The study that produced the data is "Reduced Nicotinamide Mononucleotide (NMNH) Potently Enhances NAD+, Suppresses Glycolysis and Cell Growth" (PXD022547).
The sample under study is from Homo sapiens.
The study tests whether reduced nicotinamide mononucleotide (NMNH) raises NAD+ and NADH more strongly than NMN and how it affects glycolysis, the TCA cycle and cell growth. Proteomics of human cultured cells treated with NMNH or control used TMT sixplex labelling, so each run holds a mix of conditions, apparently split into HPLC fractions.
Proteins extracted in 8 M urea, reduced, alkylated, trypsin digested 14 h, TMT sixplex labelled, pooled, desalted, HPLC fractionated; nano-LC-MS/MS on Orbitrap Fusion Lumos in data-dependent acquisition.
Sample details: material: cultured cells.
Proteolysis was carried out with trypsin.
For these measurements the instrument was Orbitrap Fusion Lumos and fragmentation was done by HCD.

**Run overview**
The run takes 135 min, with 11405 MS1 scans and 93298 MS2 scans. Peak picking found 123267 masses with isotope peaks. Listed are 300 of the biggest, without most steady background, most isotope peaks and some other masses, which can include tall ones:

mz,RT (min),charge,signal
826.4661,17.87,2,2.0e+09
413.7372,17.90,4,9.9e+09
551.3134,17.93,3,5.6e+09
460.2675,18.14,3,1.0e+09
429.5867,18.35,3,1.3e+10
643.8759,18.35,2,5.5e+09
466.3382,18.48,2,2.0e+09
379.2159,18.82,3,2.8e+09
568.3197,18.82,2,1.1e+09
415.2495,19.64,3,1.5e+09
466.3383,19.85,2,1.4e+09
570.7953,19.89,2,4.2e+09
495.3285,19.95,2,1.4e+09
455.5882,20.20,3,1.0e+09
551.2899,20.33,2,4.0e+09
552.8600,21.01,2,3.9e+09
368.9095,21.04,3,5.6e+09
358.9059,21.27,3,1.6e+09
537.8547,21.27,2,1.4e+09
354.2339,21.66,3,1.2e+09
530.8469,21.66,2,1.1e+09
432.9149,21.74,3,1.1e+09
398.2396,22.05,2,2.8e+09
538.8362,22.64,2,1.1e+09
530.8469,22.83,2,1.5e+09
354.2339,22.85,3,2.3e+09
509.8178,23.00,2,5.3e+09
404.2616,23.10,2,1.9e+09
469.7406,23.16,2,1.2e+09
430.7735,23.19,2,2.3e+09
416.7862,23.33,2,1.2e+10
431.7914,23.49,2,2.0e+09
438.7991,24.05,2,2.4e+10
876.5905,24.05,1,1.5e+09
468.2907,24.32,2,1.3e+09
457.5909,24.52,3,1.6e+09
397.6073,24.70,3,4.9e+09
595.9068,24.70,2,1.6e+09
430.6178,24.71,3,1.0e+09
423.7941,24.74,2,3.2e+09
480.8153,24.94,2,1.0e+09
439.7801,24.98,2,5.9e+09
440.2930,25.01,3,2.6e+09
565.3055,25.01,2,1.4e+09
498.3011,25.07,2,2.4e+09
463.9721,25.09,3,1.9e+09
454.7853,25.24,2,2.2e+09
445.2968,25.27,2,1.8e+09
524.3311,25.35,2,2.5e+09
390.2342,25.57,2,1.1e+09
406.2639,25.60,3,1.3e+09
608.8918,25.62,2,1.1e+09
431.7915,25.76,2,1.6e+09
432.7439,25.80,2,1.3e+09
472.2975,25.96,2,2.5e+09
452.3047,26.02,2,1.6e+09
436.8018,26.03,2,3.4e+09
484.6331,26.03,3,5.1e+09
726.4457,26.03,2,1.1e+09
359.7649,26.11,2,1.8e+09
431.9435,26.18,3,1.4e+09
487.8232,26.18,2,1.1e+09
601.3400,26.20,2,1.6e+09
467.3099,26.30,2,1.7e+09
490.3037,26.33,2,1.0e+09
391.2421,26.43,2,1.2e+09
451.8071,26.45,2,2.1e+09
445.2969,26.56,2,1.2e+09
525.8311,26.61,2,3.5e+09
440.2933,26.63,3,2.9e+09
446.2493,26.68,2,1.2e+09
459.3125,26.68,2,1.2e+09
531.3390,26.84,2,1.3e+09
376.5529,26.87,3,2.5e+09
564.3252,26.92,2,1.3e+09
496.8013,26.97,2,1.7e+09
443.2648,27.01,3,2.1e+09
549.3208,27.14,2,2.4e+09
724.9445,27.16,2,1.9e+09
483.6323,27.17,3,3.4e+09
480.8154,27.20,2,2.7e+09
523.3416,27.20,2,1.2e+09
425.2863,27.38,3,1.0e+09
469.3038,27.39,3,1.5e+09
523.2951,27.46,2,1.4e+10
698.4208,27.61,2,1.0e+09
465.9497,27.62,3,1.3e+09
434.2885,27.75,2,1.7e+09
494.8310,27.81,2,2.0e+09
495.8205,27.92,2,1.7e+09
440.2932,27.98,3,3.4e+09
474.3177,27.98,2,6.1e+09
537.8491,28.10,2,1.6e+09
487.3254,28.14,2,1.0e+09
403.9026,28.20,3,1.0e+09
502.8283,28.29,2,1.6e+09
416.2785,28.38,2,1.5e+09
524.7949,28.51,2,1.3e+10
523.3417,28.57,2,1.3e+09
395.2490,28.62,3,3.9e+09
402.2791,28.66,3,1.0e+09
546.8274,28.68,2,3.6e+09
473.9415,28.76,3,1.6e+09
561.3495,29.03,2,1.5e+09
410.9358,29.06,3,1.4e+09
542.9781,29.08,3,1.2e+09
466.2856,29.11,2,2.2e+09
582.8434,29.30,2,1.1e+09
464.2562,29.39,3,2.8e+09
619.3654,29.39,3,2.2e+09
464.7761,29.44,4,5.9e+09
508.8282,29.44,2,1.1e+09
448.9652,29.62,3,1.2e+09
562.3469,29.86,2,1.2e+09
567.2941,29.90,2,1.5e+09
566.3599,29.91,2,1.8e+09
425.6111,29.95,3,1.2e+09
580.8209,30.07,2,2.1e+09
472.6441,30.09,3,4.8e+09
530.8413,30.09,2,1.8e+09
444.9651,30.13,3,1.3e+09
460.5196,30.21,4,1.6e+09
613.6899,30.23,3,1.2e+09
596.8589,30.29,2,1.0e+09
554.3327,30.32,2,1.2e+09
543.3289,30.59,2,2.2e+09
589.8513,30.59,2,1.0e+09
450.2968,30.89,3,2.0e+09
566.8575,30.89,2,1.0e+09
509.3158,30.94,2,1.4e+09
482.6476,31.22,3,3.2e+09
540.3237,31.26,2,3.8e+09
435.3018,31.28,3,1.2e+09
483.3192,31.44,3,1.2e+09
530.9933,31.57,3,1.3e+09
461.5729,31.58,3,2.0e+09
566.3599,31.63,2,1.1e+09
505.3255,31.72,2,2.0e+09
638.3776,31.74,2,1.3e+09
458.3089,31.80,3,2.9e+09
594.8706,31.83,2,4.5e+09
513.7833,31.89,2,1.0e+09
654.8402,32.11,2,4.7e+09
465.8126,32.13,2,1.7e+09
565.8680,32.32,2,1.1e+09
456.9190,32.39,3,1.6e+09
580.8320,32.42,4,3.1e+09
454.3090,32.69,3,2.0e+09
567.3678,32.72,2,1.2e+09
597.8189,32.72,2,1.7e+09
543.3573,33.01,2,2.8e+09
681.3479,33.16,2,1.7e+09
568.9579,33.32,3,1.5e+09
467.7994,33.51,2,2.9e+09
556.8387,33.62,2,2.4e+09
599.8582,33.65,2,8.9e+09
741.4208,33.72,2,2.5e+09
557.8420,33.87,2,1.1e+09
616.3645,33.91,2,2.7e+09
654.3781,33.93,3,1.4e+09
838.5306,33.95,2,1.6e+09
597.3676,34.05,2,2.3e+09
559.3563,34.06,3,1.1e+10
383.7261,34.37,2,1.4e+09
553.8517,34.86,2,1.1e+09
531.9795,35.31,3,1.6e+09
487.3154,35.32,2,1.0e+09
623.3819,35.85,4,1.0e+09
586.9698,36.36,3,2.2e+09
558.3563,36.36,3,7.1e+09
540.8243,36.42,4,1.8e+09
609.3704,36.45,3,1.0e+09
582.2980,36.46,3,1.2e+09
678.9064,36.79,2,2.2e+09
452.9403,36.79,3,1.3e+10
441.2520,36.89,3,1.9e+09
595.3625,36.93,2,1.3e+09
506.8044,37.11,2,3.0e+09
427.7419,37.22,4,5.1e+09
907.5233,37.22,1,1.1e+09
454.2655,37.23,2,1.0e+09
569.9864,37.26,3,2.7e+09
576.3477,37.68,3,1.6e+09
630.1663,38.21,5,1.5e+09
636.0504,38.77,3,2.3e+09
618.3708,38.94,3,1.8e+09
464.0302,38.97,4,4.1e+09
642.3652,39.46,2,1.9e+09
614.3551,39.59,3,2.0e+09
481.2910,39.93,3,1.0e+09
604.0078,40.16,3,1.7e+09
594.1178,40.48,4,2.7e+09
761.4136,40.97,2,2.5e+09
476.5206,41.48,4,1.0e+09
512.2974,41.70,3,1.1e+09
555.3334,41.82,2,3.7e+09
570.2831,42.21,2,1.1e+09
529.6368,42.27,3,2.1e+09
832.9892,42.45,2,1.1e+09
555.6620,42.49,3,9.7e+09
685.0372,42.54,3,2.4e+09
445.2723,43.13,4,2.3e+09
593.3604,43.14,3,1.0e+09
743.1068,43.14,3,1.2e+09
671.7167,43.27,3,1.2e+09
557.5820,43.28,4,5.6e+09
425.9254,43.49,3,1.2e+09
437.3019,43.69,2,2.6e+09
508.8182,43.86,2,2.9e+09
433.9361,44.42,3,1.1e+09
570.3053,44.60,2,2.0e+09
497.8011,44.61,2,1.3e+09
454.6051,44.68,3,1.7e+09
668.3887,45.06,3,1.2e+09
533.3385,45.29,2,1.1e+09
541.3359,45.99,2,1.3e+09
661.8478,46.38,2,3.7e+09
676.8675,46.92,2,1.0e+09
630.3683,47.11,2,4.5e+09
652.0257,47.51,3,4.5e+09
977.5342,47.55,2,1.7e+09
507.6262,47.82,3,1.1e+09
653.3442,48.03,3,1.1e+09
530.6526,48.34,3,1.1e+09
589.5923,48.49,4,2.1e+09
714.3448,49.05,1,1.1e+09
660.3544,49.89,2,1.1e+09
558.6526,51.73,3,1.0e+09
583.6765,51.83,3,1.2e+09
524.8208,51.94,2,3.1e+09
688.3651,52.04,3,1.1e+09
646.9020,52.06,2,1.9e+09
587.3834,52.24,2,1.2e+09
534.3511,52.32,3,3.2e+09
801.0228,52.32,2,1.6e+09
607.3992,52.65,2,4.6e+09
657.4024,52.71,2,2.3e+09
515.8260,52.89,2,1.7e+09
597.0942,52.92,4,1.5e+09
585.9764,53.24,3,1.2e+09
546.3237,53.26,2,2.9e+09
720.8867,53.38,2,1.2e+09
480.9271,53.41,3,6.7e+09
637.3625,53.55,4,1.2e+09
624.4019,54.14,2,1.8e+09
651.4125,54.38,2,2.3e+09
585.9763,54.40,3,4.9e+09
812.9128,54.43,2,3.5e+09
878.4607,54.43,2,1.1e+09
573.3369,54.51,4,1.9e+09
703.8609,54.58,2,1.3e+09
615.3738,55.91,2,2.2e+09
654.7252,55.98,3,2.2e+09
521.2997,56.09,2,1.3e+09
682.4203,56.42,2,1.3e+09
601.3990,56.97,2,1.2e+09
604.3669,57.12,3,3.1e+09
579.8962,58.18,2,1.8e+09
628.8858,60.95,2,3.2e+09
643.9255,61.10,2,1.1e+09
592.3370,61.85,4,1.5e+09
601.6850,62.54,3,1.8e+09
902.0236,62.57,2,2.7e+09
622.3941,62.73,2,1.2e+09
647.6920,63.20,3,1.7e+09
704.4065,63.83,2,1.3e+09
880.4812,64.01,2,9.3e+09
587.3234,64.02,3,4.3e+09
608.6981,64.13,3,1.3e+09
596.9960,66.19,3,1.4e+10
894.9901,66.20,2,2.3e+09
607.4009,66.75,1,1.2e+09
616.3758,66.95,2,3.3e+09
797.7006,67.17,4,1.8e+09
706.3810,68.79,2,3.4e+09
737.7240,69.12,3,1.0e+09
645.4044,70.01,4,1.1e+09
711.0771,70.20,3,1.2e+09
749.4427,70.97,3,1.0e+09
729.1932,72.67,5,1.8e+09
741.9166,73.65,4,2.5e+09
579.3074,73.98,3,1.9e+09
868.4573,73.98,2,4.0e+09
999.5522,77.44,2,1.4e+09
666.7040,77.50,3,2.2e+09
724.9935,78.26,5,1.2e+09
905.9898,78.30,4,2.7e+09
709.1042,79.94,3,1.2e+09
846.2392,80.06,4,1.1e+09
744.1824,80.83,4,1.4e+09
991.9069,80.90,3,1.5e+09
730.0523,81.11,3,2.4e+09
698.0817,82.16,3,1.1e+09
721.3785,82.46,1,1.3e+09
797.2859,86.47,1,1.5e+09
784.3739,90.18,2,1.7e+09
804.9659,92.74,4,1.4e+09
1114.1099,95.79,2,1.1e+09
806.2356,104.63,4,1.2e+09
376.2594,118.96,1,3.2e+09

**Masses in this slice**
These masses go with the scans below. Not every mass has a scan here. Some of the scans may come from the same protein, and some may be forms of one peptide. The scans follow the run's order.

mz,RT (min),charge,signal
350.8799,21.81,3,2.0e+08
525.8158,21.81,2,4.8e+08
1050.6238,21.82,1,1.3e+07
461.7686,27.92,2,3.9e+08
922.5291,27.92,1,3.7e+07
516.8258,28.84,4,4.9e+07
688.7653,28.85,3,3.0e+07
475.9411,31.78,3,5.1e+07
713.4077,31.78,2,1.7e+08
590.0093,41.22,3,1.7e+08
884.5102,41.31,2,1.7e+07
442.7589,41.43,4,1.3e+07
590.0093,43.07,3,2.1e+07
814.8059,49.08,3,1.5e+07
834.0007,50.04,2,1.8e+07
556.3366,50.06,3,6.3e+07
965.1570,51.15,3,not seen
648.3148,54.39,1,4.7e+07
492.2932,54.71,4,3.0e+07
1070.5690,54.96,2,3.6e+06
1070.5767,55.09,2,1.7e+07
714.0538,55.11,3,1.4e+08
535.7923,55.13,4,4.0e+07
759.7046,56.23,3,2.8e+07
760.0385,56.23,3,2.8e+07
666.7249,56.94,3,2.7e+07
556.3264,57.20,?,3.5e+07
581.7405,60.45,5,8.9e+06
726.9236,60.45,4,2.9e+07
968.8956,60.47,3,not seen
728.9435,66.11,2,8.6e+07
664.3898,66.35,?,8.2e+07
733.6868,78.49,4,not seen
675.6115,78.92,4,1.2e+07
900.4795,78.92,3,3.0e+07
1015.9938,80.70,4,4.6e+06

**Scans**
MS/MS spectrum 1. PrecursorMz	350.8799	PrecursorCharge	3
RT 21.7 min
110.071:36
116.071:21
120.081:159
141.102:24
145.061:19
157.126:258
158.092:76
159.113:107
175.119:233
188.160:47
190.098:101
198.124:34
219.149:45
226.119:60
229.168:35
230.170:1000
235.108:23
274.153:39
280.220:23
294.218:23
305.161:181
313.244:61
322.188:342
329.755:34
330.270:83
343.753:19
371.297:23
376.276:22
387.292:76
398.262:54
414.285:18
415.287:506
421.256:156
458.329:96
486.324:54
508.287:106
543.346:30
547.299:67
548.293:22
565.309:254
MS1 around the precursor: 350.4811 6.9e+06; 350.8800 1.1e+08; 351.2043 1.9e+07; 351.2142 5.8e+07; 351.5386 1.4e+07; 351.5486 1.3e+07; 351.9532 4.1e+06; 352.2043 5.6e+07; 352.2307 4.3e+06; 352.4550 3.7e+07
Top candidate: K[TMT6plex]GAGSVFR
Confidence: 90%
Protein: Large ribosomal subunit protein uL2 (RPL8, P62917)
Ions assigned: 230.170 (whole tag); 415.287 (b(2)); 322.188 (y(2)); 565.309 (y(5)); 175.119 (y(1)); 305.161 (y(2)-NH3); 120.081 (immonium F); 421.256 (y(3)); 508.287 (y(4)); 458.329 (a(3)); 330.270 (a(1)); 387.292 (a(2)); 158.092 (y(1)-NH3); 547.299 (y(5)-H2O); 398.262 (b(2)-NH3); 486.324 (b(3)); 274.153 (y(5)-H2O(2+)); 543.346 (b(4)); 145.061 (internal GS)

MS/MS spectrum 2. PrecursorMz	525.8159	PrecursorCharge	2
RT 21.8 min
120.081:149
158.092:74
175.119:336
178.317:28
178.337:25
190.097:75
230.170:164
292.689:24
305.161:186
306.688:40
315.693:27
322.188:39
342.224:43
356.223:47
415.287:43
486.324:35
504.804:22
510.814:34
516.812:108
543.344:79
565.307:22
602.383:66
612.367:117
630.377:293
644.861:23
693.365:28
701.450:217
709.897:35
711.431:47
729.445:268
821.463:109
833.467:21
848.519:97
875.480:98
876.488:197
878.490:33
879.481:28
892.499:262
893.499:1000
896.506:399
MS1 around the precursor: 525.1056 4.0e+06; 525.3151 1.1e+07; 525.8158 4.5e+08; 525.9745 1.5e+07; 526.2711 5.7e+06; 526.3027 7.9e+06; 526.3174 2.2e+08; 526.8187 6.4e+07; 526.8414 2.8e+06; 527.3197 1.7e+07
The same neutral mass as scan 1, at another charge and at about the same time. A modification may sit on another residue here, which would move the fragments between the two sites. The peaks in common include scan 1's b(2), b(3), b(4), y(1), y(2) and y(5).
Top candidate: [TMT6plex]-KGAGSVFR
Confidence: 65%
Competing matches: K[TMT6plex]GAGSVFR [25%]
Same sequence; the site is what is uncertain.
Protein: Large ribosomal subunit protein uL2 (RPL8, P62917)
Ions assigned, taking the likeliest candidate: 175.119 (y(1)); 630.377 (b(5)); 729.445 (b(6)); 701.450 (a(6)); 305.161 (y(2)-NH3); 230.170 (whole tag); 120.081 (immonium F); 612.367 (b(5)-H2O); 516.812 (prec-H2O(2+)); 543.344 (b(4)); 158.092 (y(1)-NH3); 602.383 (a(5)); 711.431 (b(6)-H2O); 356.223 (b(6)-H2O(2+)); 415.287 (b(2)); 306.688 (b(5)-H2O(2+)); 322.188 (y(2)); 486.324 (b(3)); 693.365 (y(7)); 315.693 (b(5)(2+)); 565.307 (y(5))

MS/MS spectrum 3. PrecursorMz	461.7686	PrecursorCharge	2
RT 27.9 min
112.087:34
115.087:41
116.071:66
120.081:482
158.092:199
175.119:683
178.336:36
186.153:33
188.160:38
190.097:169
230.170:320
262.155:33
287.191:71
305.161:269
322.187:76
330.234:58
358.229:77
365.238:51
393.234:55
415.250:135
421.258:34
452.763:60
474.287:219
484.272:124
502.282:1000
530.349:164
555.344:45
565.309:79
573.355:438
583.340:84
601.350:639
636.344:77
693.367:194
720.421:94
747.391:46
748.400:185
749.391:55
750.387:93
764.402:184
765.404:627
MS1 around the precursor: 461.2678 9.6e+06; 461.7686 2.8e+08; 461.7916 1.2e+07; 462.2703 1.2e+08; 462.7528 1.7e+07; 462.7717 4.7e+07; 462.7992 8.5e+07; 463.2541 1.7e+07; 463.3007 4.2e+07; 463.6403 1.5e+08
Against scan 1, the neutral mass is about 128.10 Da lighter. Recurring here: scan 1's y(1), y(2), y(3) and y(5). Shifted by that mass: that scan's b(2) to 287.191 (b(1) here), b(3) to 358.229 (b(2) here), b(4) to 415.250 (b(3) here).
Top candidate: [TMT6plex]-GAGSVFR
Confidence: 99%
Protein: Large ribosomal subunit protein uL2 (RPL8, P62917)
Ions assigned: 502.282 (b(4)); 175.119 (y(1)); 601.350 (b(5)); 120.081 (immonium F); 573.355 (a(5)); 230.170 (whole tag); 305.161 (y(2)-NH3); 474.287 (a(4)); 158.092 (y(1)-NH3); 415.250 (b(3)); 484.272 (b(4)-H2O); 583.340 (b(5)-H2O); 565.309 (y(5)); 358.229 (b(2)); 636.344 (y(6)); 322.187 (y(2)); 287.191 (b(1)); 452.763 (prec-H2O(2+)); 330.234 (a(2)); 112.087 (immonium R-NH3); 421.258 (y(3))

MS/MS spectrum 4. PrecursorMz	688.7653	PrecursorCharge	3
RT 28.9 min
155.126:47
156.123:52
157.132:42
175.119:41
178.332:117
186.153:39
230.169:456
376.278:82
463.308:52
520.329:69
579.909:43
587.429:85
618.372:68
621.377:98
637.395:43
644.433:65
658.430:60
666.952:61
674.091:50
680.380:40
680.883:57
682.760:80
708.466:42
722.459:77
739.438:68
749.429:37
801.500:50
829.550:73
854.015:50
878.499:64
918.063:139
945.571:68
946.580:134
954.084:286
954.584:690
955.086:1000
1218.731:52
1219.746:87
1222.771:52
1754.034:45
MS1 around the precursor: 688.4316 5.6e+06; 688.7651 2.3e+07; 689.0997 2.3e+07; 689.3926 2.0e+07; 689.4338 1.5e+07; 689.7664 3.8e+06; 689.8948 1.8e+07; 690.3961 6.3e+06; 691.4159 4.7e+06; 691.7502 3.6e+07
Top candidate: [TMT6plex]-K[TMT6plex]LEK[TMT6plex]EQTGSK[TMT6plex]
Confidence: 99%
Protein: PC4 and SFRS1-interacting protein (PSIP1, O75475)
Ions assigned: 230.169 (whole tag); 621.377 (y(4)); 587.429 (b(1)); 376.278 (y(1)); 682.760 (prec-H2O(3+)); 722.459 (b(6)(2+)); 829.550 (b(3)); 520.329 (y(3)); 618.372 (y(7)(2+)); 739.438 (y(9)(2+)); 658.430 (b(5)(2+)); 463.308 (y(2)); 801.500 (b(8)(2+)); 749.429 (y(5))

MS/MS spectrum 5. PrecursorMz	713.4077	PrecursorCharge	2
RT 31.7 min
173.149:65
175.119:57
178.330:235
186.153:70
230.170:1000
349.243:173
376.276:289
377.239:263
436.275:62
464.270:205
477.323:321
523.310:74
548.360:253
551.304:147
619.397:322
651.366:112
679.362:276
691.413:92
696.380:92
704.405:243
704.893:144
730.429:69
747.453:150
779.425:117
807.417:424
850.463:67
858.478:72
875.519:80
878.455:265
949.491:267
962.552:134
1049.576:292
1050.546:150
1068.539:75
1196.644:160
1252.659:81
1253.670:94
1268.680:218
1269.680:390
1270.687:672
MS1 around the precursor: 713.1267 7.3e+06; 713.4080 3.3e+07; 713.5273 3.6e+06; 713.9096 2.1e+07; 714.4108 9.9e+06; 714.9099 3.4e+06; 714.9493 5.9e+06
Top candidate: [TMT6plex]-FSSQQAATK[TMT6plex]
Confidence: 99%
Protein: PC4 and SFRS1-interacting protein (PSIP1, O75475)
Ions assigned: 230.170 (whole tag); 807.417 (b(5)); 619.397 (y(4)); 477.323 (y(2)); 1049.576 (y(8)); 376.276 (y(1)); 679.362 (b(4)); 949.491 (b(7)); 878.455 (b(6)); 377.239 (b(1)); 548.360 (y(3)); 704.405 (prec-H2O(2+)); 464.270 (b(2)); 349.243 (a(1)); 747.453 (y(5)); 1050.546 (b(8)); 551.304 (b(3)); 704.893 (prec-NH3(2+)); 962.552 (y(7)); 779.425 (a(5)); 651.366 (a(4)); 875.519 (y(6)); 523.310 (a(3)); 858.478 (y(6)-NH3); 730.429 (y(5)-NH3); 850.463 (a(6)); 436.275 (a(2))

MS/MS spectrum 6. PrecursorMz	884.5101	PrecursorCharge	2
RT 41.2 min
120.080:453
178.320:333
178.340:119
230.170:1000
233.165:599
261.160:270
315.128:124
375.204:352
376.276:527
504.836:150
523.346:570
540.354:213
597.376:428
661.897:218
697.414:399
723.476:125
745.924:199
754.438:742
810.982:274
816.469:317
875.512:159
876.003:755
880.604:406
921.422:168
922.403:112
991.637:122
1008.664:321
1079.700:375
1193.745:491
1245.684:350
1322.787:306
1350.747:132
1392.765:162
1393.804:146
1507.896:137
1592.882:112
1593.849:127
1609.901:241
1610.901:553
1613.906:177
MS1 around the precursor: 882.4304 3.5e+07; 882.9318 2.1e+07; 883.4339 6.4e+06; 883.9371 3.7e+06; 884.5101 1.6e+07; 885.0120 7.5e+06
Top candidate: FLNAENAQK[TMT6plex]FK[TMT6plex]
Confidence: 99%
Protein: Ran-specific GTPase-activating protein (RANBP1, P43487)
Ions assigned: 230.170 (whole tag); 876.003 (prec-NH3(2+)); 754.438 (y(9)(2+)); 233.165 (a(2)); 523.346 (y(2)); 376.276 (y(1)); 1193.745 (y(6)); 120.080 (immonium F); 597.376 (y(6)(2+)); 880.604 (y(3)); 697.414 (y(8)(2+)); 1079.700 (y(5)); 375.204 (b(3)); 1245.684 (b(9)); 1008.664 (y(4)); 1322.787 (y(7)); 810.982 (y(10)(2+)); 261.160 (b(2)); 661.897 (y(7)(2+)); 540.354 (y(5)(2+)); 745.924 (y(9)-NH3(2+)); 875.512 (prec-H2O(2+)); 315.128 (internal NAE); 991.637 (y(4)-NH3)

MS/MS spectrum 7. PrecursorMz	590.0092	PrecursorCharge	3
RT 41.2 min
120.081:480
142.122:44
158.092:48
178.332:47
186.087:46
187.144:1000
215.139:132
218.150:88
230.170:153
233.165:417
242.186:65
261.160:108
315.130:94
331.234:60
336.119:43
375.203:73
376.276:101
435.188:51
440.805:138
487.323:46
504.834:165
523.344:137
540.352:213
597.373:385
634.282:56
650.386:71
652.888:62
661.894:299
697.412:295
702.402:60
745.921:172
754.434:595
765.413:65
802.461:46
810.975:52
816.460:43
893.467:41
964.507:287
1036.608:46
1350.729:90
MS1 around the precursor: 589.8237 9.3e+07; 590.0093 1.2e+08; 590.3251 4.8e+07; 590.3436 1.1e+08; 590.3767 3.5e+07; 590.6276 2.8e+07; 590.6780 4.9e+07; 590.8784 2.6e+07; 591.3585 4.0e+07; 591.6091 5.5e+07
The same neutral mass as scan 6, in a different charge state and at about the same time. Shared peaks include scan 6's y(1), y(2), y(5)(2+), y(6)(2+), y(7)(2+), y(8)(2+), y(9)(2+) and y(10)(2+).
Top candidate: FLNAENAQK[TMT6plex]FK[TMT6plex]
Confidence: 99%
Protein: Ran-specific GTPase-activating protein (RANBP1, P43487)
Ions assigned: 754.434 (y(9)(2+)); 120.081 (immonium F); 233.165 (a(2)); 597.373 (y(6)(2+)); 661.894 (y(7)(2+)); 697.412 (y(8)(2+)); 540.352 (y(5)(2+)); 745.921 (y(9)-NH3(2+)); 504.834 (y(4)(2+)); 230.170 (whole tag); 440.805 (y(3)(2+)); 523.344 (y(2)); 261.160 (b(2)); 376.276 (y(1)); 315.130 (internal NAE); 375.203 (b(3)); 652.888 (y(7)-H2O(2+)); 810.975 (y(10)(2+)); 158.092 (internal NA-CO); 802.461 (y(10)-NH3(2+)); 186.087 (internal NA)

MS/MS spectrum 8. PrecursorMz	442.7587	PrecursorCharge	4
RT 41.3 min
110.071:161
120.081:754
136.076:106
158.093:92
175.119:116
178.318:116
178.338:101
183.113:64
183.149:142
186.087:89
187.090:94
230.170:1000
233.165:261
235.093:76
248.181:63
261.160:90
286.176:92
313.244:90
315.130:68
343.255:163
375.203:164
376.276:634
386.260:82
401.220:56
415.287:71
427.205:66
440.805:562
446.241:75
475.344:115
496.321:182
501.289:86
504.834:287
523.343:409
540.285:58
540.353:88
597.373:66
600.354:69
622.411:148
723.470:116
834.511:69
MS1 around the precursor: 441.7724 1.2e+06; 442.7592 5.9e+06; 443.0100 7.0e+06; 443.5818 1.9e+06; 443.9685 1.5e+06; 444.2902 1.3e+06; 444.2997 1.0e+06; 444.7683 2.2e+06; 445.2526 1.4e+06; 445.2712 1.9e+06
The same neutral mass as scan 6, in a different charge state and at about the same time. The peaks in common include scan 6's b(2), b(3), y(1), y(2), y(5)(2+) and y(6)(2+).
Top candidate: FLNAENAQK[TMT6plex]FK[TMT6plex]
Confidence: 99%
Protein: Ran-specific GTPase-activating protein (RANBP1, P43487)
Ions assigned: 230.170 (whole tag); 120.081 (immonium F); 376.276 (y(1)); 440.805 (y(3)(2+)); 523.343 (y(2)); 504.834 (y(4)(2+)); 233.165 (a(2)); 496.321 (y(4)-NH3(2+)); 375.203 (b(3)); 158.093 (internal NA-CO); 261.160 (b(2)); 186.087 (internal NA); 540.353 (y(5)(2+)); 446.241 (b(4)); 315.130 (internal NAE); 597.373 (y(6)(2+))

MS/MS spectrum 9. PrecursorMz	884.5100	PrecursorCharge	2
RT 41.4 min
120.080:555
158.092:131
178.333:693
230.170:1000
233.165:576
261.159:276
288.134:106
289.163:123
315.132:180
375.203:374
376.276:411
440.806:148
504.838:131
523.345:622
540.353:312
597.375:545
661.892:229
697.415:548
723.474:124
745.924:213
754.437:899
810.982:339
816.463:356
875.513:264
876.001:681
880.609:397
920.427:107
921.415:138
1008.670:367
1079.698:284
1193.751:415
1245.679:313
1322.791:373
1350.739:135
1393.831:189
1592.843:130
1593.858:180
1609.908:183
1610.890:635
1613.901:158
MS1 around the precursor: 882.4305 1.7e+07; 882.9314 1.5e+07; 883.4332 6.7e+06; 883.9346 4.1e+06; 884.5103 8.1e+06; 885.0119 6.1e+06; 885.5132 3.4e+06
Same precursor as scan 6 and at about the same time. Shared peaks include that scan's y(5)(2+), y(6), y(6)(2+), y(7), y(7)(2+), y(8)(2+), y(9)(2+) and y(10)(2+).
Top candidate: FLNAENAQK[TMT6plex]FK[TMT6plex]
Confidence: 99%
Protein: Ran-specific GTPase-activating protein (RANBP1, P43487)
Ions assigned: 230.170 (whole tag); 754.437 (y(9)(2+)); 876.001 (prec-NH3(2+)); 523.345 (y(2)); 233.165 (a(2)); 120.080 (immonium F); 697.415 (y(8)(2+)); 597.375 (y(6)(2+)); 1193.751 (y(6)); 376.276 (y(1)); 880.609 (y(3)); 375.203 (b(3)); 1322.791 (y(7)); 1008.670 (y(4)); 810.982 (y(10)(2+)); 1245.679 (b(9)); 540.353 (y(5)(2+)); 1079.698 (y(5)); 261.159 (b(2)); 875.513 (prec-H2O(2+)); 661.892 (y(7)(2+)); 745.924 (y(9)-NH3(2+)); 1393.831 (y(8)); 315.132 (internal NAE)

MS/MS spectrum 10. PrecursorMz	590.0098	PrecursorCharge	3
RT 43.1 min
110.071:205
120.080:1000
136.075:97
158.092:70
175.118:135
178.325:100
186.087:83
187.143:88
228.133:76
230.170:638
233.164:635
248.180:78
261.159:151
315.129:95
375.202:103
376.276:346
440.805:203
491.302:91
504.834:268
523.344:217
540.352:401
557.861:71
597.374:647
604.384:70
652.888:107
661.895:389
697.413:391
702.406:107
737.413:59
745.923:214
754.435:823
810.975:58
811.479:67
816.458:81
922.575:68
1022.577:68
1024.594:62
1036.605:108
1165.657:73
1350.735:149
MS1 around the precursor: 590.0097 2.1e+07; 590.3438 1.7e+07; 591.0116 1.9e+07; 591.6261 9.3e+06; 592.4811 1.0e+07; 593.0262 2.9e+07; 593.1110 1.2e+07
The same precursor as scan 7, but 2 min later. Shared peaks include that scan's y(3)(2+), y(4)(2+), y(5)(2+), y(6)(2+), y(7)(2+), y(8)(2+), y(9)(2+) and y(10)(2+).
Top candidate: FLNAENAQK[TMT6plex]FK[TMT6plex]
Confidence: 99%
Protein: Ran-specific GTPase-activating protein (RANBP1, P43487)
Ions assigned: 120.080 (immonium F); 754.435 (y(9)(2+)); 597.374 (y(6)(2+)); 230.170 (whole tag); 233.164 (a(2)); 540.352 (y(5)(2+)); 697.413 (y(8)(2+)); 661.895 (y(7)(2+)); 376.276 (y(1)); 504.834 (y(4)(2+)); 523.344 (y(2)); 745.923 (y(9)-NH3(2+)); 440.805 (y(3)(2+)); 261.159 (b(2)); 652.888 (y(7)-H2O(2+)); 375.202 (b(3)); 315.129 (internal NAE); 186.087 (internal NA); 228.133 (internal LN); 158.092 (internal NA-CO); 811.479 (y(10)(2+) iso1); 810.975 (y(10)(2+))

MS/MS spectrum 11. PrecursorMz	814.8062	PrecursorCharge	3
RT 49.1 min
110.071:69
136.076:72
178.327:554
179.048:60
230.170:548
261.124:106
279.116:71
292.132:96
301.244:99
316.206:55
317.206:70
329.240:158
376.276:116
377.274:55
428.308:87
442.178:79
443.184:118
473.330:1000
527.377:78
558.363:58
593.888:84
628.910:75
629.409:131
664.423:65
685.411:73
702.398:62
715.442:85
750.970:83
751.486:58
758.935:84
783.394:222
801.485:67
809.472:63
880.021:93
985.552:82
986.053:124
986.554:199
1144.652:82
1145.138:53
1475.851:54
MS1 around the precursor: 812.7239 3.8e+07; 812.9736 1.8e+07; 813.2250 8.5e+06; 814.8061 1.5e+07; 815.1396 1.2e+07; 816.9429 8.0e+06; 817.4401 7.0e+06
Top candidate: [TMT6plex]-VVVTEK[TMT6plex]AAATAEEPDPK[TMT6plex]
Confidence: 99%
Protein: Nucleosome assembly protein 1-like 4 (NAP1L4, Q99733)
Ions assigned: 473.330 (y(2)); 230.170 (whole tag); 986.554 (b(15)(2+) iso2); 329.240 (b(1)); 986.053 (b(15)(2+) iso1); 376.276 (y(1)); 301.244 (a(1)); 428.308 (b(2)); 985.552 (b(15)(2+)); 527.377 (b(3)); 628.910 (b(8)(2+)); 685.411 (y(4)); 664.423 (b(9)(2+))

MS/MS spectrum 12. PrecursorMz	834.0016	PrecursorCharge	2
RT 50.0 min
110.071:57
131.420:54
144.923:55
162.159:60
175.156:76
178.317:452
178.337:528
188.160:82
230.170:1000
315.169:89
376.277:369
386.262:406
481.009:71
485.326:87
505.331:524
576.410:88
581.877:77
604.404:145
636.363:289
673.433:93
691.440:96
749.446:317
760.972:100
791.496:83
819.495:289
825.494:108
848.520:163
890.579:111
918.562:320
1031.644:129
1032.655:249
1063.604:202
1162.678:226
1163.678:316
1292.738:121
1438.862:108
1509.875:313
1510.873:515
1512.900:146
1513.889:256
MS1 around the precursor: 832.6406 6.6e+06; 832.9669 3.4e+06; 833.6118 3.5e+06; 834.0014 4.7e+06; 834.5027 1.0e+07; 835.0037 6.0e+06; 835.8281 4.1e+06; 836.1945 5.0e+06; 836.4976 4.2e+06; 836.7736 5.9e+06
Top candidate: FK[TMT6plex]VSQVIMEK[TMT6plex]
Confidence: 99%
Protein: PC4 and SFRS1-interacting protein (PSIP1, O75475)
Ions assigned: 230.170 (whole tag); 505.331 (b(2)); 376.277 (y(1)); 918.562 (b(6)); 749.446 (y(4)); 1163.678 (b(8) iso1); 636.363 (y(3)); 819.495 (b(5)); 1162.678 (b(8)); 1063.604 (y(7)); 848.520 (y(5)); 604.404 (b(3)); 1031.644 (b(7)); 825.494 (prec-NH3(2+)); 691.440 (b(4)); 673.433 (b(4)-H2O); 315.169 (internal VSQ); 576.410 (a(3)); 791.496 (a(5))

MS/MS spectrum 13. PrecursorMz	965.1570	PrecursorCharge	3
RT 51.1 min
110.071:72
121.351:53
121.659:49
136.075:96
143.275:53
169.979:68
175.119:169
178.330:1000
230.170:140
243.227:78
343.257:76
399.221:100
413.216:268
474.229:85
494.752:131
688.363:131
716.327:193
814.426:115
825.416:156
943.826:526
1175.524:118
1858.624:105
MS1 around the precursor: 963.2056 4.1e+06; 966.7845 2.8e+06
Top candidate: [TMT6plex]-IC[Carbamidomethyl]ANHYITPM[Oxidation]MELK[TMT6plex]PNAGSDR picked at isotope +1
Confidence: 45%
Competing matches: [TMT6plex]-IC[Carbamidomethyl]ANHYITPMM[Oxidation]ELK[TMT6plex]PNAGSDR picked at isotope +1 [40%]
Same sequence; the site is what is uncertain.
Protein: Ran-specific GTPase-activating protein (RANBP1, P43487)
Ions assigned, taking the likeliest candidate: 413.216 (b(5)(2+)); 716.327 (y(7)); 175.119 (y(1)); 825.416 (b(5)); 230.170 (whole tag); 688.363 (b(4)); 494.752 (b(6)(2+)); 136.075 (immonium Y); 343.257 (b(1)); 110.071 (immonium H)

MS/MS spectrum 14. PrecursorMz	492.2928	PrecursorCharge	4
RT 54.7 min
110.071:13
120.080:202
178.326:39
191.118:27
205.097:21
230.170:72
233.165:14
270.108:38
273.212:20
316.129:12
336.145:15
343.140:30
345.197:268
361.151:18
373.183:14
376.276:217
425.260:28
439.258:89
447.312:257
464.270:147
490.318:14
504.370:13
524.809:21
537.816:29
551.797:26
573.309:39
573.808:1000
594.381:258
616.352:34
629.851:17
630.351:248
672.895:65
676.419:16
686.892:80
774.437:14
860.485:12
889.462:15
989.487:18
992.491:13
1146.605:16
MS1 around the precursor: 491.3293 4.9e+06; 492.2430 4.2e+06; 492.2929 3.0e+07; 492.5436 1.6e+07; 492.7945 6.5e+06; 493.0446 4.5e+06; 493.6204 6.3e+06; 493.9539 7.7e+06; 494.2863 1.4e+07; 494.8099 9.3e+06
Top candidate: TRDFK[TMT6plex]PGDLIFAK[TMT6plex]
Confidence: 99%
Protein: PC4 and SFRS1-interacting protein (PSIP1, O75475)
Ions assigned: 573.808 (b(8)(2+)); 594.381 (y(3)); 447.312 (y(2)); 630.351 (b(9)(2+)); 376.276 (y(1)); 120.080 (immonium F); 439.258 (b(5)(2+)); 686.892 (b(10)(2+)); 230.170 (whole tag); 270.108 (internal PGD); 1146.605 (b(8)); 373.183 (b(3)); 860.485 (b(5)-NH3)

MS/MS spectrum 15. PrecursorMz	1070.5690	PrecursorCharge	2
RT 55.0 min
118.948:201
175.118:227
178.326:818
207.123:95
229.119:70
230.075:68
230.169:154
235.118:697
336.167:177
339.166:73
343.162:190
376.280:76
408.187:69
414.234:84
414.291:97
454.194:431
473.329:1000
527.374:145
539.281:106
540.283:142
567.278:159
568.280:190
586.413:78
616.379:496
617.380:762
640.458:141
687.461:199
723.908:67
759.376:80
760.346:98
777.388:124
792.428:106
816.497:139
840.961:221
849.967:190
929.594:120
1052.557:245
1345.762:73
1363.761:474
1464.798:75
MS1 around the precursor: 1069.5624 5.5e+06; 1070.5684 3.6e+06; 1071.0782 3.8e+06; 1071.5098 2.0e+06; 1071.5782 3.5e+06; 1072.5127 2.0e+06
Top candidate: LDNVPHTPSSYIETLPK[TMT6plex]
Confidence: 90%
Protein: Nucleosome assembly protein 1-like 4 (NAP1L4, Q99733)
Ions assigned: 473.329 (y(2)); 1363.761 (y(10)); 840.961 (y(13)-H2O(2+)); 687.461 (y(4)); 343.162 (b(3)); 849.967 (y(13)(2+)); 336.167 (internal PHT); 230.169 (whole tag); 816.497 (y(5)); 777.388 (b(7)); 929.594 (y(6)); 539.281 (b(5)); 792.428 (y(12)-H2O(2+)); 759.376 (b(7)-H2O); 586.413 (y(3)); 376.280 (y(1)); 1464.798 (y(11)); 1345.762 (y(10)-H2O); 229.119 (b(2)); 723.908 (y(11)-H2O(2+))

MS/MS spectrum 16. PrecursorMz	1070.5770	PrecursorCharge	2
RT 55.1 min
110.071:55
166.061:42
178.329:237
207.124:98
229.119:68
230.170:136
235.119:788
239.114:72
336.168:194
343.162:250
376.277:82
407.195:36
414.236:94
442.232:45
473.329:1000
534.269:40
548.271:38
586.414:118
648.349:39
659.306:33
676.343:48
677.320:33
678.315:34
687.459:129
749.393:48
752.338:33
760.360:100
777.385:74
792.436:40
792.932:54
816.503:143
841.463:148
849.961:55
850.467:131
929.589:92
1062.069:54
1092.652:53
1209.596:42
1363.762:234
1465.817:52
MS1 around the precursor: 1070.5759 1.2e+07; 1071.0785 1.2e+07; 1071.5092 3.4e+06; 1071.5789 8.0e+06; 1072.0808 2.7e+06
The same precursor as scan 15 and at about the same time. Shared peaks include that scan's y(1), y(2), y(3), y(4), y(5), y(6), y(10) and y(13)(2+).
Top candidate: LDNVPHTPSSYIETLPK[TMT6plex]
Confidence: 99%
Protein: Nucleosome assembly protein 1-like 4 (NAP1L4, Q99733)
Ions assigned: 473.329 (y(2)); 235.119 (internal PH); 343.162 (b(3)); 1363.762 (y(10)); 336.168 (internal PHT); 841.463 (y(13)-NH3(2+)); 816.503 (y(5)); 230.170 (whole tag); 687.459 (y(4)); 586.414 (y(3)); 760.360 (b(7)-NH3); 207.124 (internal PH-CO); 414.236 (a(4)); 929.589 (y(6)); 376.277 (y(1)); 777.385 (b(7)); 239.114 (internal HT); 229.119 (b(2)); 849.961 (y(13)(2+)); 110.071 (immonium H); 792.932 (y(12)-NH3(2+)); 1062.069 (prec-NH3(2+)); 1092.652 (y(7)); 676.343 (b(6)); 749.393 (a(7)); 442.232 (b(4)); 792.436 (y(12)-H2O(2+)); 648.349 (a(6)); 548.271 (internal PSSYI); 677.320 (internal PSSYIE)

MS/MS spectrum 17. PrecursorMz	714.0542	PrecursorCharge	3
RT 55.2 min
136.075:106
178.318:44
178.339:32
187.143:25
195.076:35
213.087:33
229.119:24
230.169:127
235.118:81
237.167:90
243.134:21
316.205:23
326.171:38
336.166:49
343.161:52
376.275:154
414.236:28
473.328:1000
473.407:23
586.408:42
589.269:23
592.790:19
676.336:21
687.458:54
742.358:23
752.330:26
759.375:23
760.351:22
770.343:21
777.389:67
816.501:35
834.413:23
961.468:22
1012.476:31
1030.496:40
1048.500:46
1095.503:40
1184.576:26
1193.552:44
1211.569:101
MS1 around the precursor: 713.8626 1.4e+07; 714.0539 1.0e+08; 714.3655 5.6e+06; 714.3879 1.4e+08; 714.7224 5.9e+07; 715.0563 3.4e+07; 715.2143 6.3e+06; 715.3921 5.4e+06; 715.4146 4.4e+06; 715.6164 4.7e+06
Same neutral mass as scan 16, at another charge and at about the same time. The peaks in common include scan 16's b(3), b(6), b(7), y(1), y(2), y(3), y(4) and y(5).
Top candidate: LDNVPHTPSSYIETLPK[TMT6plex]
Confidence: 99%
Protein: Nucleosome assembly protein 1-like 4 (NAP1L4, Q99733)
Ions assigned: 473.328 (y(2)); 376.275 (y(1)); 230.169 (whole tag); 136.075 (immonium Y); 1211.569 (b(11)); 237.167 (y(2)(2+)); 235.118 (internal PH); 777.389 (b(7)); 687.458 (y(4)); 343.161 (b(3)); 336.166 (internal PHT); 1048.500 (b(10)); 1193.552 (b(11)-H2O); 586.408 (y(3)); 1030.496 (b(10)-H2O); 816.501 (y(5)); 229.119 (b(2)); 759.375 (b(7)-H2O); 834.413 (b(15)(2+)); 760.351 (b(7)-NH3); 961.468 (b(9)); 676.336 (b(6)); 243.134 (internal IE)

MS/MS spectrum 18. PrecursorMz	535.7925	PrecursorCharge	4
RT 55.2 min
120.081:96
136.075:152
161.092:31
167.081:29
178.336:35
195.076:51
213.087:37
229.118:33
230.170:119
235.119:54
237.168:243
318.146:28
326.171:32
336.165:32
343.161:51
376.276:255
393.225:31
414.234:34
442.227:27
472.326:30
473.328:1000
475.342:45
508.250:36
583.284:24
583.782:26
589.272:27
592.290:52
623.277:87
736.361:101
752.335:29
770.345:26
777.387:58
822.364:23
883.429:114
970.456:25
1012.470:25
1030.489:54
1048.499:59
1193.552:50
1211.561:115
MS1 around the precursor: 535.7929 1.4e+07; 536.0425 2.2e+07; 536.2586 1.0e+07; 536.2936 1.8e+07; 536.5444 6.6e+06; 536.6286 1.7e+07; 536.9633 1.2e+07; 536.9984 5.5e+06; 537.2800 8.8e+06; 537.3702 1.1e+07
Same neutral mass as scan 17, at another charge and at about the same time. The peaks in common include scan 17's b(2), b(3), b(7), b(10), b(11), y(1), y(2) and y(2)(2+).
Top candidate: LDNVPHTPSSYIETLPK[TMT6plex]
Confidence: 99%
Protein: Nucleosome assembly protein 1-like 4 (NAP1L4, Q99733)
Ions assigned: 473.328 (y(2)); 376.276 (y(1)); 237.168 (y(2)(2+)); 136.075 (immonium Y); 230.170 (whole tag); 1211.561 (b(11)); 1048.499 (b(10)); 777.387 (b(7)); 235.119 (internal PH); 1030.489 (b(10)-H2O); 343.161 (b(3)); 1193.552 (b(11)-H2O); 414.234 (a(4)); 229.118 (b(2)); 336.165 (internal PHT); 442.227 (b(4))

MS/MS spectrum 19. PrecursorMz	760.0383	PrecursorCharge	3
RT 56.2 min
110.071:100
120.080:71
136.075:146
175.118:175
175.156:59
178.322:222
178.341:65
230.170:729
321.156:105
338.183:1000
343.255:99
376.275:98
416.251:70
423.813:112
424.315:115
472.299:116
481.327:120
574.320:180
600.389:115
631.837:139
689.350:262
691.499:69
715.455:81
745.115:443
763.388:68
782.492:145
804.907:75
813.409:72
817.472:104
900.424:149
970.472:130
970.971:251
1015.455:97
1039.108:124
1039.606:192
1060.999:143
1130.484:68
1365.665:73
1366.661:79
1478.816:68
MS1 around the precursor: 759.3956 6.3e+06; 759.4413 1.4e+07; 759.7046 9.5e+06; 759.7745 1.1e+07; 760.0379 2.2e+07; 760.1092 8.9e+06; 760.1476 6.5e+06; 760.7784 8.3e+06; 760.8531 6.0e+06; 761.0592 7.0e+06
Top candidate: [TMT6plex]-WC[Carbamidomethyl]K[TMT6plex]VDDDFTAQDYR picked at isotope +1
Confidence: 99%
Protein: Cytokine receptor-like factor 3 (CRLF3, Q8IUI8)
Ions assigned: 338.183 (y(2)); 230.170 (whole tag); 689.350 (b(7)(2+)); 970.971 (b(12)(2+) iso1); 574.320 (b(5)(2+)); 175.118 (y(1)); 900.424 (y(7)); 136.075 (immonium Y); 631.837 (b(6)(2+)); 970.472 (b(12)(2+)); 321.156 (y(2)-NH3); 1015.455 (y(8)); 813.409 (b(9)(2+)); 120.080 (immonium F); 416.251 (b(1)); 1130.484 (y(9))

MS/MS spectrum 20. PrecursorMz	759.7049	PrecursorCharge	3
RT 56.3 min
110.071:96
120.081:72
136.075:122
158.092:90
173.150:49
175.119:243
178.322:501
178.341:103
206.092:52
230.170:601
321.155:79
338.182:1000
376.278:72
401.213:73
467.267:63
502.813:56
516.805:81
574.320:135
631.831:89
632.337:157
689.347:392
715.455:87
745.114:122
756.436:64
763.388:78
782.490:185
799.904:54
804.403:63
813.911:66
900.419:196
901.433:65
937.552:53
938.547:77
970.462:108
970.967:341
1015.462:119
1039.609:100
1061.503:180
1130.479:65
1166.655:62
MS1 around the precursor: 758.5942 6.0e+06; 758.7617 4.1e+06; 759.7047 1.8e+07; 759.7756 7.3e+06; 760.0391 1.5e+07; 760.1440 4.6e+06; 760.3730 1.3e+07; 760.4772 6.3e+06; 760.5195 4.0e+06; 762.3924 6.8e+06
Top candidate: [TMT6plex]-WC[Carbamidomethyl]K[TMT6plex]VDDDFTAQDYR
Confidence: 99%
Protein: Cytokine receptor-like factor 3 (CRLF3, Q8IUI8)
Ions assigned: 338.182 (y(2)); 230.170 (whole tag); 689.347 (b(7)(2+)); 175.119 (y(1)); 900.419 (y(7)); 574.320 (b(5)(2+)); 136.075 (immonium Y); 970.462 (b(12)(2+)); 158.092 (y(1)-NH3); 631.831 (b(6)(2+)); 516.805 (b(4)(2+)); 321.155 (y(2)-NH3); 120.081 (immonium F); 1130.479 (y(9)); 804.403 (b(9)-H2O(2+)); 467.267 (b(3)(2+))

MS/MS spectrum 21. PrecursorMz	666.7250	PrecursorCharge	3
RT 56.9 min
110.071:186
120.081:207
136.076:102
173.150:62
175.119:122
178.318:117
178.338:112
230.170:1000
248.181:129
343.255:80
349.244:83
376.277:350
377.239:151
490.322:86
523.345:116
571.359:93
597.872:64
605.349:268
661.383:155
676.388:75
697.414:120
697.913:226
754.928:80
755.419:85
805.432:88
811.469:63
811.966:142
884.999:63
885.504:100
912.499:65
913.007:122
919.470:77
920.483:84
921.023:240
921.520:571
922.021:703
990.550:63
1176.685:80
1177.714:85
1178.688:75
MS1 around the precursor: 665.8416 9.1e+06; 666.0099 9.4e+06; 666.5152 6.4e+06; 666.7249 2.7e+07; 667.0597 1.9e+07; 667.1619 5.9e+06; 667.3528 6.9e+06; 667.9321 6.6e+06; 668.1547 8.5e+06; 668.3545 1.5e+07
Against scan 10, the neutral mass is about 230.15 Da heavier. Shared peaks include that scan's y(1), y(2) and y(8)(2+). Shifted by that mass: that scan's b(3) to 605.349.
Top candidate: [TMT6plex]-FLN[Deamidated]AENAQK[TMT6plex]FK[TMT6plex]
Confidence: 99%
Protein: Ran-specific GTPase-activating protein (RANBP1, P43487)
Ions assigned: 230.170 (whole tag); 376.277 (y(1)); 605.349 (b(3)); 120.081 (immonium F); 377.239 (b(1)); 697.414 (y(8)(2+)); 523.345 (y(2)); 805.432 (b(5)); 490.322 (b(2)); 349.244 (a(1)); 754.928 (y(9)(2+)); 919.470 (b(6)); 676.388 (b(4)); 811.469 (y(10)(2+))

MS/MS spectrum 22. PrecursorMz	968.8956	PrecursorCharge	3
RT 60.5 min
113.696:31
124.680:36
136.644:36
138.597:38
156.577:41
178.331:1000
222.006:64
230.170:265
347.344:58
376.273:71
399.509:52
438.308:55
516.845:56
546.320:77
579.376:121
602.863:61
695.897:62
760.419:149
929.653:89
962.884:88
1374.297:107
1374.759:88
Top candidate: [TMT6plex]-K[TMT6plex]GFNEGLWEIDNNPK[TMT6plex]VK[TMT6plex]
Confidence: 90%
Protein: PC4 and SFRS1-interacting protein (PSIP1, O75475)
Ions assigned: 230.170 (whole tag); 760.419 (b(9)(2+)); 579.376 (y(6)(2+)); 929.653 (y(4)); 962.884 (prec-H2O(3+)); 546.320 (b(6)(2+)); 376.273 (y(1)); 695.897 (b(8)(2+)); 602.863 (b(7)(2+))

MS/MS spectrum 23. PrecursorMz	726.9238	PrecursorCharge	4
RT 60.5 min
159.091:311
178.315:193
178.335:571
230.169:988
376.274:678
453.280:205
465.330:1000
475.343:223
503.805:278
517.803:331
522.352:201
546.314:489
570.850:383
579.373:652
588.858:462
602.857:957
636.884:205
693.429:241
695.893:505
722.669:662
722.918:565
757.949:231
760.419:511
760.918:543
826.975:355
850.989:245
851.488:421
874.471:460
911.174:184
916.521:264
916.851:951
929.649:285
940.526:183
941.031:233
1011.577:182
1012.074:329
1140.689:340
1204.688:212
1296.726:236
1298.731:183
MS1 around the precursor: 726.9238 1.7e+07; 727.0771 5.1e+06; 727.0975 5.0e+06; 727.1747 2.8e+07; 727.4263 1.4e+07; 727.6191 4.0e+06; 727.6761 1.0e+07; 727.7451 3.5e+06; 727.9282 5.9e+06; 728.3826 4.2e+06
Same neutral mass as scan 22, at another charge and at about the same time. The peaks in common include that scan's b(6)(2+), b(7)(2+), b(8)(2+), b(9)(2+), y(1), y(4) and y(6)(2+).
Top candidate: [TMT6plex]-K[TMT6plex]GFNEGLWEIDNNPK[TMT6plex]VK[TMT6plex]
Confidence: 99%
Protein: PC4 and SFRS1-interacting protein (PSIP1, O75475)
Ions assigned: 465.330 (y(4)(2+)); 230.169 (whole tag); 602.857 (b(7)(2+)); 376.274 (y(1)); 722.669 (prec-NH3(4+)); 579.373 (y(6)(2+)); 722.918 (prec-NH3(4+) iso1); 760.918 (b(9)(2+) iso1); 760.419 (b(9)(2+)); 695.893 (b(8)(2+)); 546.314 (b(6)(2+)); 874.471 (b(11)(2+)); 851.488 (y(10)(2+) iso1); 517.803 (b(5)(2+)); 159.091 (immonium W); 929.649 (y(4)); 850.989 (y(10)(2+)); 693.429 (y(8)(2+)); 757.949 (y(9)(2+)); 475.343 (y(2)); 636.884 (y(7)(2+)); 453.280 (b(4)(2+)); 522.352 (y(5)(2+))

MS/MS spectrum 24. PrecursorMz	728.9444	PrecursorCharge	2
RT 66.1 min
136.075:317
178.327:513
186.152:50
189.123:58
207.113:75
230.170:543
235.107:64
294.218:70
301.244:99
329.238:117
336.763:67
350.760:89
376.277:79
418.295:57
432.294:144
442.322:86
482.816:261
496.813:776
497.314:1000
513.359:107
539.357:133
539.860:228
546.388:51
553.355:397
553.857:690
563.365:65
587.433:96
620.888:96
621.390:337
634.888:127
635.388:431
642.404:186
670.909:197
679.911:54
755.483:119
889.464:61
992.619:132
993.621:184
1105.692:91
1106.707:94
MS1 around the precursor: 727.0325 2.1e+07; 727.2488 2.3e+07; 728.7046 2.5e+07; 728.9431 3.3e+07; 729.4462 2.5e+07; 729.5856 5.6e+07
Top candidate: [TMT6plex]-K[TMT6plex]IYELYAV
Confidence: 95%
Protein: Transmembrane protein 11, mitochondrial (TMEM11, P17152)
Ions assigned: 496.813 (b(4)(2+)); 230.170 (whole tag); 553.355 (b(5)(2+)); 136.075 (immonium Y); 992.619 (b(4)); 634.888 (b(6)(2+)); 587.433 (b(1)); 1105.692 (b(5)); 189.123 (y(2))

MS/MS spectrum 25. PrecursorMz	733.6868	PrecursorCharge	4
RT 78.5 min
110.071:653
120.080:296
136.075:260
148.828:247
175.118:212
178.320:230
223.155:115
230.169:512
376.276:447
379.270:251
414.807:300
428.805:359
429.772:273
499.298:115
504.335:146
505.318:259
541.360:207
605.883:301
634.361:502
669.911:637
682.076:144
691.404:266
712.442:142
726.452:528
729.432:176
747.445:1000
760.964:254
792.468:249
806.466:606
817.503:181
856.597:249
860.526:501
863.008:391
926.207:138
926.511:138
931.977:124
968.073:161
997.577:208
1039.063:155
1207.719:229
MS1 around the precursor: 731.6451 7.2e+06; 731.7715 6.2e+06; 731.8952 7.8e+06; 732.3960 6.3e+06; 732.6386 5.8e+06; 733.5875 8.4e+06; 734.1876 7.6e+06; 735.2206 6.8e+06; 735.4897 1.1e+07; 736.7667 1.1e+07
Top candidate: [TMT6plex]-K[TMT6plex]IGVPQEQLC[Carbamidomethyl]LPLHILEEK[TMT6plex]
Confidence: 99%
Protein: DISP complex protein LRCH3 (LRCH3, Q96II8)
Ions assigned: 747.445 (y(4)); 110.071 (immonium H); 669.911 (b(8)(2+)); 806.466 (b(10)(2+)); 726.452 (b(9)(2+)); 230.169 (whole tag); 634.361 (y(3)); 860.526 (y(5)); 376.276 (y(1)); 863.008 (b(11)(2+)); 428.805 (b(4)(2+)); 605.883 (b(7)(2+)); 691.404 (b(14)(3+)); 505.318 (y(2)); 379.270 (b(3)(2+)); 856.597 (b(4)); 1207.719 (y(8)); 997.577 (y(6)); 541.360 (b(6)(2+)); 729.432 (prec-NH3(4+)); 968.073 (b(13)(2+)); 499.298 (y(6)(2+))

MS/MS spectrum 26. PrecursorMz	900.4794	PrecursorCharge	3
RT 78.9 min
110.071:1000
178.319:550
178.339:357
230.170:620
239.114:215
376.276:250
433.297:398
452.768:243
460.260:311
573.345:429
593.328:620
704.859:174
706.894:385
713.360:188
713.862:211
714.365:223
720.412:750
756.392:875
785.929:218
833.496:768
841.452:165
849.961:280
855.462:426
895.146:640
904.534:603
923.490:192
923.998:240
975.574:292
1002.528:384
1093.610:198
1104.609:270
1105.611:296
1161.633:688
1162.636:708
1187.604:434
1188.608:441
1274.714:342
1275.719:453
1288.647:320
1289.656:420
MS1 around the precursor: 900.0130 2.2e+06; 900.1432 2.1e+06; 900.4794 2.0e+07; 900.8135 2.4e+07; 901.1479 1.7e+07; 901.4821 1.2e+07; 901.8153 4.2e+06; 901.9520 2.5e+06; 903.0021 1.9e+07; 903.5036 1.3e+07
Top candidate: [TMT6plex]-TELFIAAEGIHTGQFVYC[Carbamidomethyl]GK[TMT6plex]
Confidence: 99%
Protein: Large ribosomal subunit protein uL2 (RPL8, P62917)
Ions assigned: 110.071 (immonium H); 756.392 (y(4)); 833.496 (b(5)); 720.412 (b(4)); 1162.636 (b(9) iso1); 1161.633 (b(9)); 230.170 (whole tag); 593.328 (y(3)); 904.534 (b(6)); 1275.719 (b(10) iso1); 1188.608 (y(8) iso1); 1187.604 (y(8)); 573.345 (b(3)); 855.462 (y(5)); 1289.656 (y(9) iso1); 433.297 (y(2)); 1002.528 (y(6)); 1274.714 (b(10)); 1288.647 (y(9)); 460.260 (b(2)); 1105.611 (b(8) iso1); 975.574 (b(7)); 1104.609 (b(8)); 376.276 (y(1)); 714.365 (y(10)(2+) iso2); 239.114 (internal HT); 713.862 (y(10)(2+) iso1); 713.360 (y(10)(2+))

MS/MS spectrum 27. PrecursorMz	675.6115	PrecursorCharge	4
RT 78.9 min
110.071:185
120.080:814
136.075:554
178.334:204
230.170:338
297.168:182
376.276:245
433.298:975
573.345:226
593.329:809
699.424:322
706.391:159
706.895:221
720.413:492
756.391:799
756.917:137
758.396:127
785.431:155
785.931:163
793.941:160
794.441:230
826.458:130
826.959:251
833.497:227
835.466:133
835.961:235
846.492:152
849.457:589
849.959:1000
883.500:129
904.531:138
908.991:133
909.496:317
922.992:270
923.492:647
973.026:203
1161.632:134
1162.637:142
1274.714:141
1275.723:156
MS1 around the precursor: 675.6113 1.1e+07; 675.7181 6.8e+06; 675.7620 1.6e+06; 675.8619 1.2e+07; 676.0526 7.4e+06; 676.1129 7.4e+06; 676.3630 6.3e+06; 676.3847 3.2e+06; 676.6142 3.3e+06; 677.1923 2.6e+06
The same neutral mass as scan 26, at another charge and at about the same time. The peaks in common include scan 26's b(5), b(6), b(9), b(10), y(1), y(2), y(3) and y(4).
Top candidate: [TMT6plex]-TELFIAAEGIHTGQFVYC[Carbamidomethyl]GK[TMT6plex]
Confidence: 99%
Protein: Large ribosomal subunit protein uL2 (RPL8, P62917)
Ions assigned: 849.959 (b(14)(2+) iso1); 433.298 (y(2)); 120.080 (immonium F); 593.329 (y(3)); 756.391 (y(4)); 849.457 (b(14)(2+)); 136.075 (immonium Y); 720.413 (b(4)); 230.170 (whole tag); 922.992 (b(15)(2+)); 376.276 (y(1)); 833.497 (b(5)); 573.345 (b(3)); 706.895 (b(11)(2+) iso1); 110.071 (immonium H); 297.168 (y(3)(2+)); 785.931 (b(13)(2+) iso1); 706.391 (b(11)(2+)); 1275.723 (b(10) iso1); 785.431 (b(13)(2+)); 1162.637 (b(9) iso1); 1274.714 (b(10)); 904.531 (b(6)); 756.917 (b(12)(2+)); 1161.632 (b(9))

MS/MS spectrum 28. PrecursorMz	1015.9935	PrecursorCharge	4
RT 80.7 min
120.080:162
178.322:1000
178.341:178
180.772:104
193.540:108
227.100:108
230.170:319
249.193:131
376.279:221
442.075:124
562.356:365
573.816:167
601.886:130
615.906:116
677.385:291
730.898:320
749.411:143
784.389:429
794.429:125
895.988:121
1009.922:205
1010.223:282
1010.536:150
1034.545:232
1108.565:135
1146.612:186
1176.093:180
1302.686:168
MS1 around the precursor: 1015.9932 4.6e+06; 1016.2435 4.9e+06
Top candidate: MK[TMT6plex]SEPDK[TMT6plex]ADPFSFEGPEIVDC[Carbamidomethyl]DGC[Carbamidomethyl]TIDWK[TMT6plex]
Confidence: 90%
Protein: Nucleosome assembly protein 1-like 4 (NAP1L4, Q99733)
Ions assigned: 784.389 (b(17)(3+)); 562.356 (y(2)); 730.898 (b(9)(2+)); 230.170 (whole tag); 677.385 (y(3)); 1034.545 (b(14)(2+)); 376.279 (y(1)); 1176.093 (b(17)(2+)); 120.080 (immonium F); 1108.565 (y(7))

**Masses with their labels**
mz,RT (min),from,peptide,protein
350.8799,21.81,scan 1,K[TMT6plex]GAGSVFR,RPL8
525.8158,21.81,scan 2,[TMT6plex]-KGAGSVFR (site uncertain),RPL8
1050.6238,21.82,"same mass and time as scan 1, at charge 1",K[TMT6plex]GAGSVFR,RPL8
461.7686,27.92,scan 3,[TMT6plex]-GAGSVFR,RPL8
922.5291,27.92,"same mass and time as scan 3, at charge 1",[TMT6plex]-GAGSVFR,RPL8
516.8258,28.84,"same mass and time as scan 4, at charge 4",[TMT6plex]-K[TMT6plex]LEK[TMT6plex]EQTGSK[TMT6plex],PSIP1
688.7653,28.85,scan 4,[TMT6plex]-K[TMT6plex]LEK[TMT6plex]EQTGSK[TMT6plex],PSIP1
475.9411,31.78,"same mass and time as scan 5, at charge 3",[TMT6plex]-FSSQQAATK[TMT6plex],PSIP1
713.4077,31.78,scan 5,[TMT6plex]-FSSQQAATK[TMT6plex],PSIP1
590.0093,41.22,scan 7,FLNAENAQK[TMT6plex]FK[TMT6plex],RANBP1
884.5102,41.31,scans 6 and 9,FLNAENAQK[TMT6plex]FK[TMT6plex],RANBP1
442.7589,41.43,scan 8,FLNAENAQK[TMT6plex]FK[TMT6plex],RANBP1
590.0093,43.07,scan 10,FLNAENAQK[TMT6plex]FK[TMT6plex],RANBP1
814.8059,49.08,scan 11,[TMT6plex]-VVVTEK[TMT6plex]AAATAEEPDPK[TMT6plex],NAP1L4
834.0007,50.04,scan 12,FK[TMT6plex]VSQVIMEK[TMT6plex],PSIP1
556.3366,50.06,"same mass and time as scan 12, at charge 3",FK[TMT6plex]VSQVIMEK[TMT6plex],PSIP1
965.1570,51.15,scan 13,[TMT6plex]-IC[Carbamidomethyl]ANHYITPM[Oxidation]MELK[TMT6plex]PNAGSDR picked at isotope +1 (site uncertain),RANBP1
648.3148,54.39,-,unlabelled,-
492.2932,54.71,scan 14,TRDFK[TMT6plex]PGDLIFAK[TMT6plex],PSIP1
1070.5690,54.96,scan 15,LDNVPHTPSSYIETLPK[TMT6plex],NAP1L4
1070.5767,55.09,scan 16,LDNVPHTPSSYIETLPK[TMT6plex],NAP1L4
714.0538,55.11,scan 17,LDNVPHTPSSYIETLPK[TMT6plex],NAP1L4
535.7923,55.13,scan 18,LDNVPHTPSSYIETLPK[TMT6plex],NAP1L4
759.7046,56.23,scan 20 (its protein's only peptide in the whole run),[TMT6plex]-WC[Carbamidomethyl]K[TMT6plex]VDDDFTAQDYR,CRLF3 (rests on one peptide)
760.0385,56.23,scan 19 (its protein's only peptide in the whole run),[TMT6plex]-WC[Carbamidomethyl]K[TMT6plex]VDDDFTAQDYR picked at isotope +1,CRLF3 (rests on one peptide)
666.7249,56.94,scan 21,[TMT6plex]-FLN[Deamidated]AENAQK[TMT6plex]FK[TMT6plex],RANBP1
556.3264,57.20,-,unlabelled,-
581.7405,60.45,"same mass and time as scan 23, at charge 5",[TMT6plex]-K[TMT6plex]GFNEGLWEIDNNPK[TMT6plex]VK[TMT6plex],PSIP1
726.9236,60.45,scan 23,[TMT6plex]-K[TMT6plex]GFNEGLWEIDNNPK[TMT6plex]VK[TMT6plex],PSIP1
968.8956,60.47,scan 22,[TMT6plex]-K[TMT6plex]GFNEGLWEIDNNPK[TMT6plex]VK[TMT6plex],PSIP1
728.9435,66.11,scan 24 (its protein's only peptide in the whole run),[TMT6plex]-K[TMT6plex]IYELYAV,TMEM11 (rests on one peptide)
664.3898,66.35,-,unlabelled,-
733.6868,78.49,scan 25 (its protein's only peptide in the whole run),[TMT6plex]-K[TMT6plex]IGVPQEQLC[Carbamidomethyl]LPLHILEEK[TMT6plex],LRCH3 (rests on one peptide)
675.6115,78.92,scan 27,[TMT6plex]-TELFIAAEGIHTGQFVYC[Carbamidomethyl]GK[TMT6plex],RPL8
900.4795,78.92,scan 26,[TMT6plex]-TELFIAAEGIHTGQFVYC[Carbamidomethyl]GK[TMT6plex],RPL8
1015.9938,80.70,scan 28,MK[TMT6plex]SEPDK[TMT6plex]ADPFSFEGPEIVDC[Carbamidomethyl]DGC[Carbamidomethyl]TIDWK[TMT6plex],NAP1L4

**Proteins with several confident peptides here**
- Scans 1, 2, 3, 26 and 27: 3 peptides of Large ribosomal subunit protein uL2 (RPL8, P62917). These scans cover residues 10-17 and 73-92 of its 257 residues.
- Scans 4, 5, 12, 14, 22 and 23: 5 peptides of PC4 and SFRS1-interacting protein (PSIP1, O75475). These scans cover residues 2-14, 75-100, 406-415 and 467-476 of its 530 residues.
- Scans 6, 7, 8, 9, 10, 13 and 21: 2 peptides of Ran-specific GTPase-activating protein (RANBP1, P43487). These scans cover residues 98-118 and 142-152 of its 201 residues.
- Scans 11, 15, 16, 17, 18 and 28: 3 peptides of Nucleosome assembly protein 1-like 4 (NAP1L4, Q99733). These scans cover residues 45-61, 141-157 and 227-255 of its 375 residues.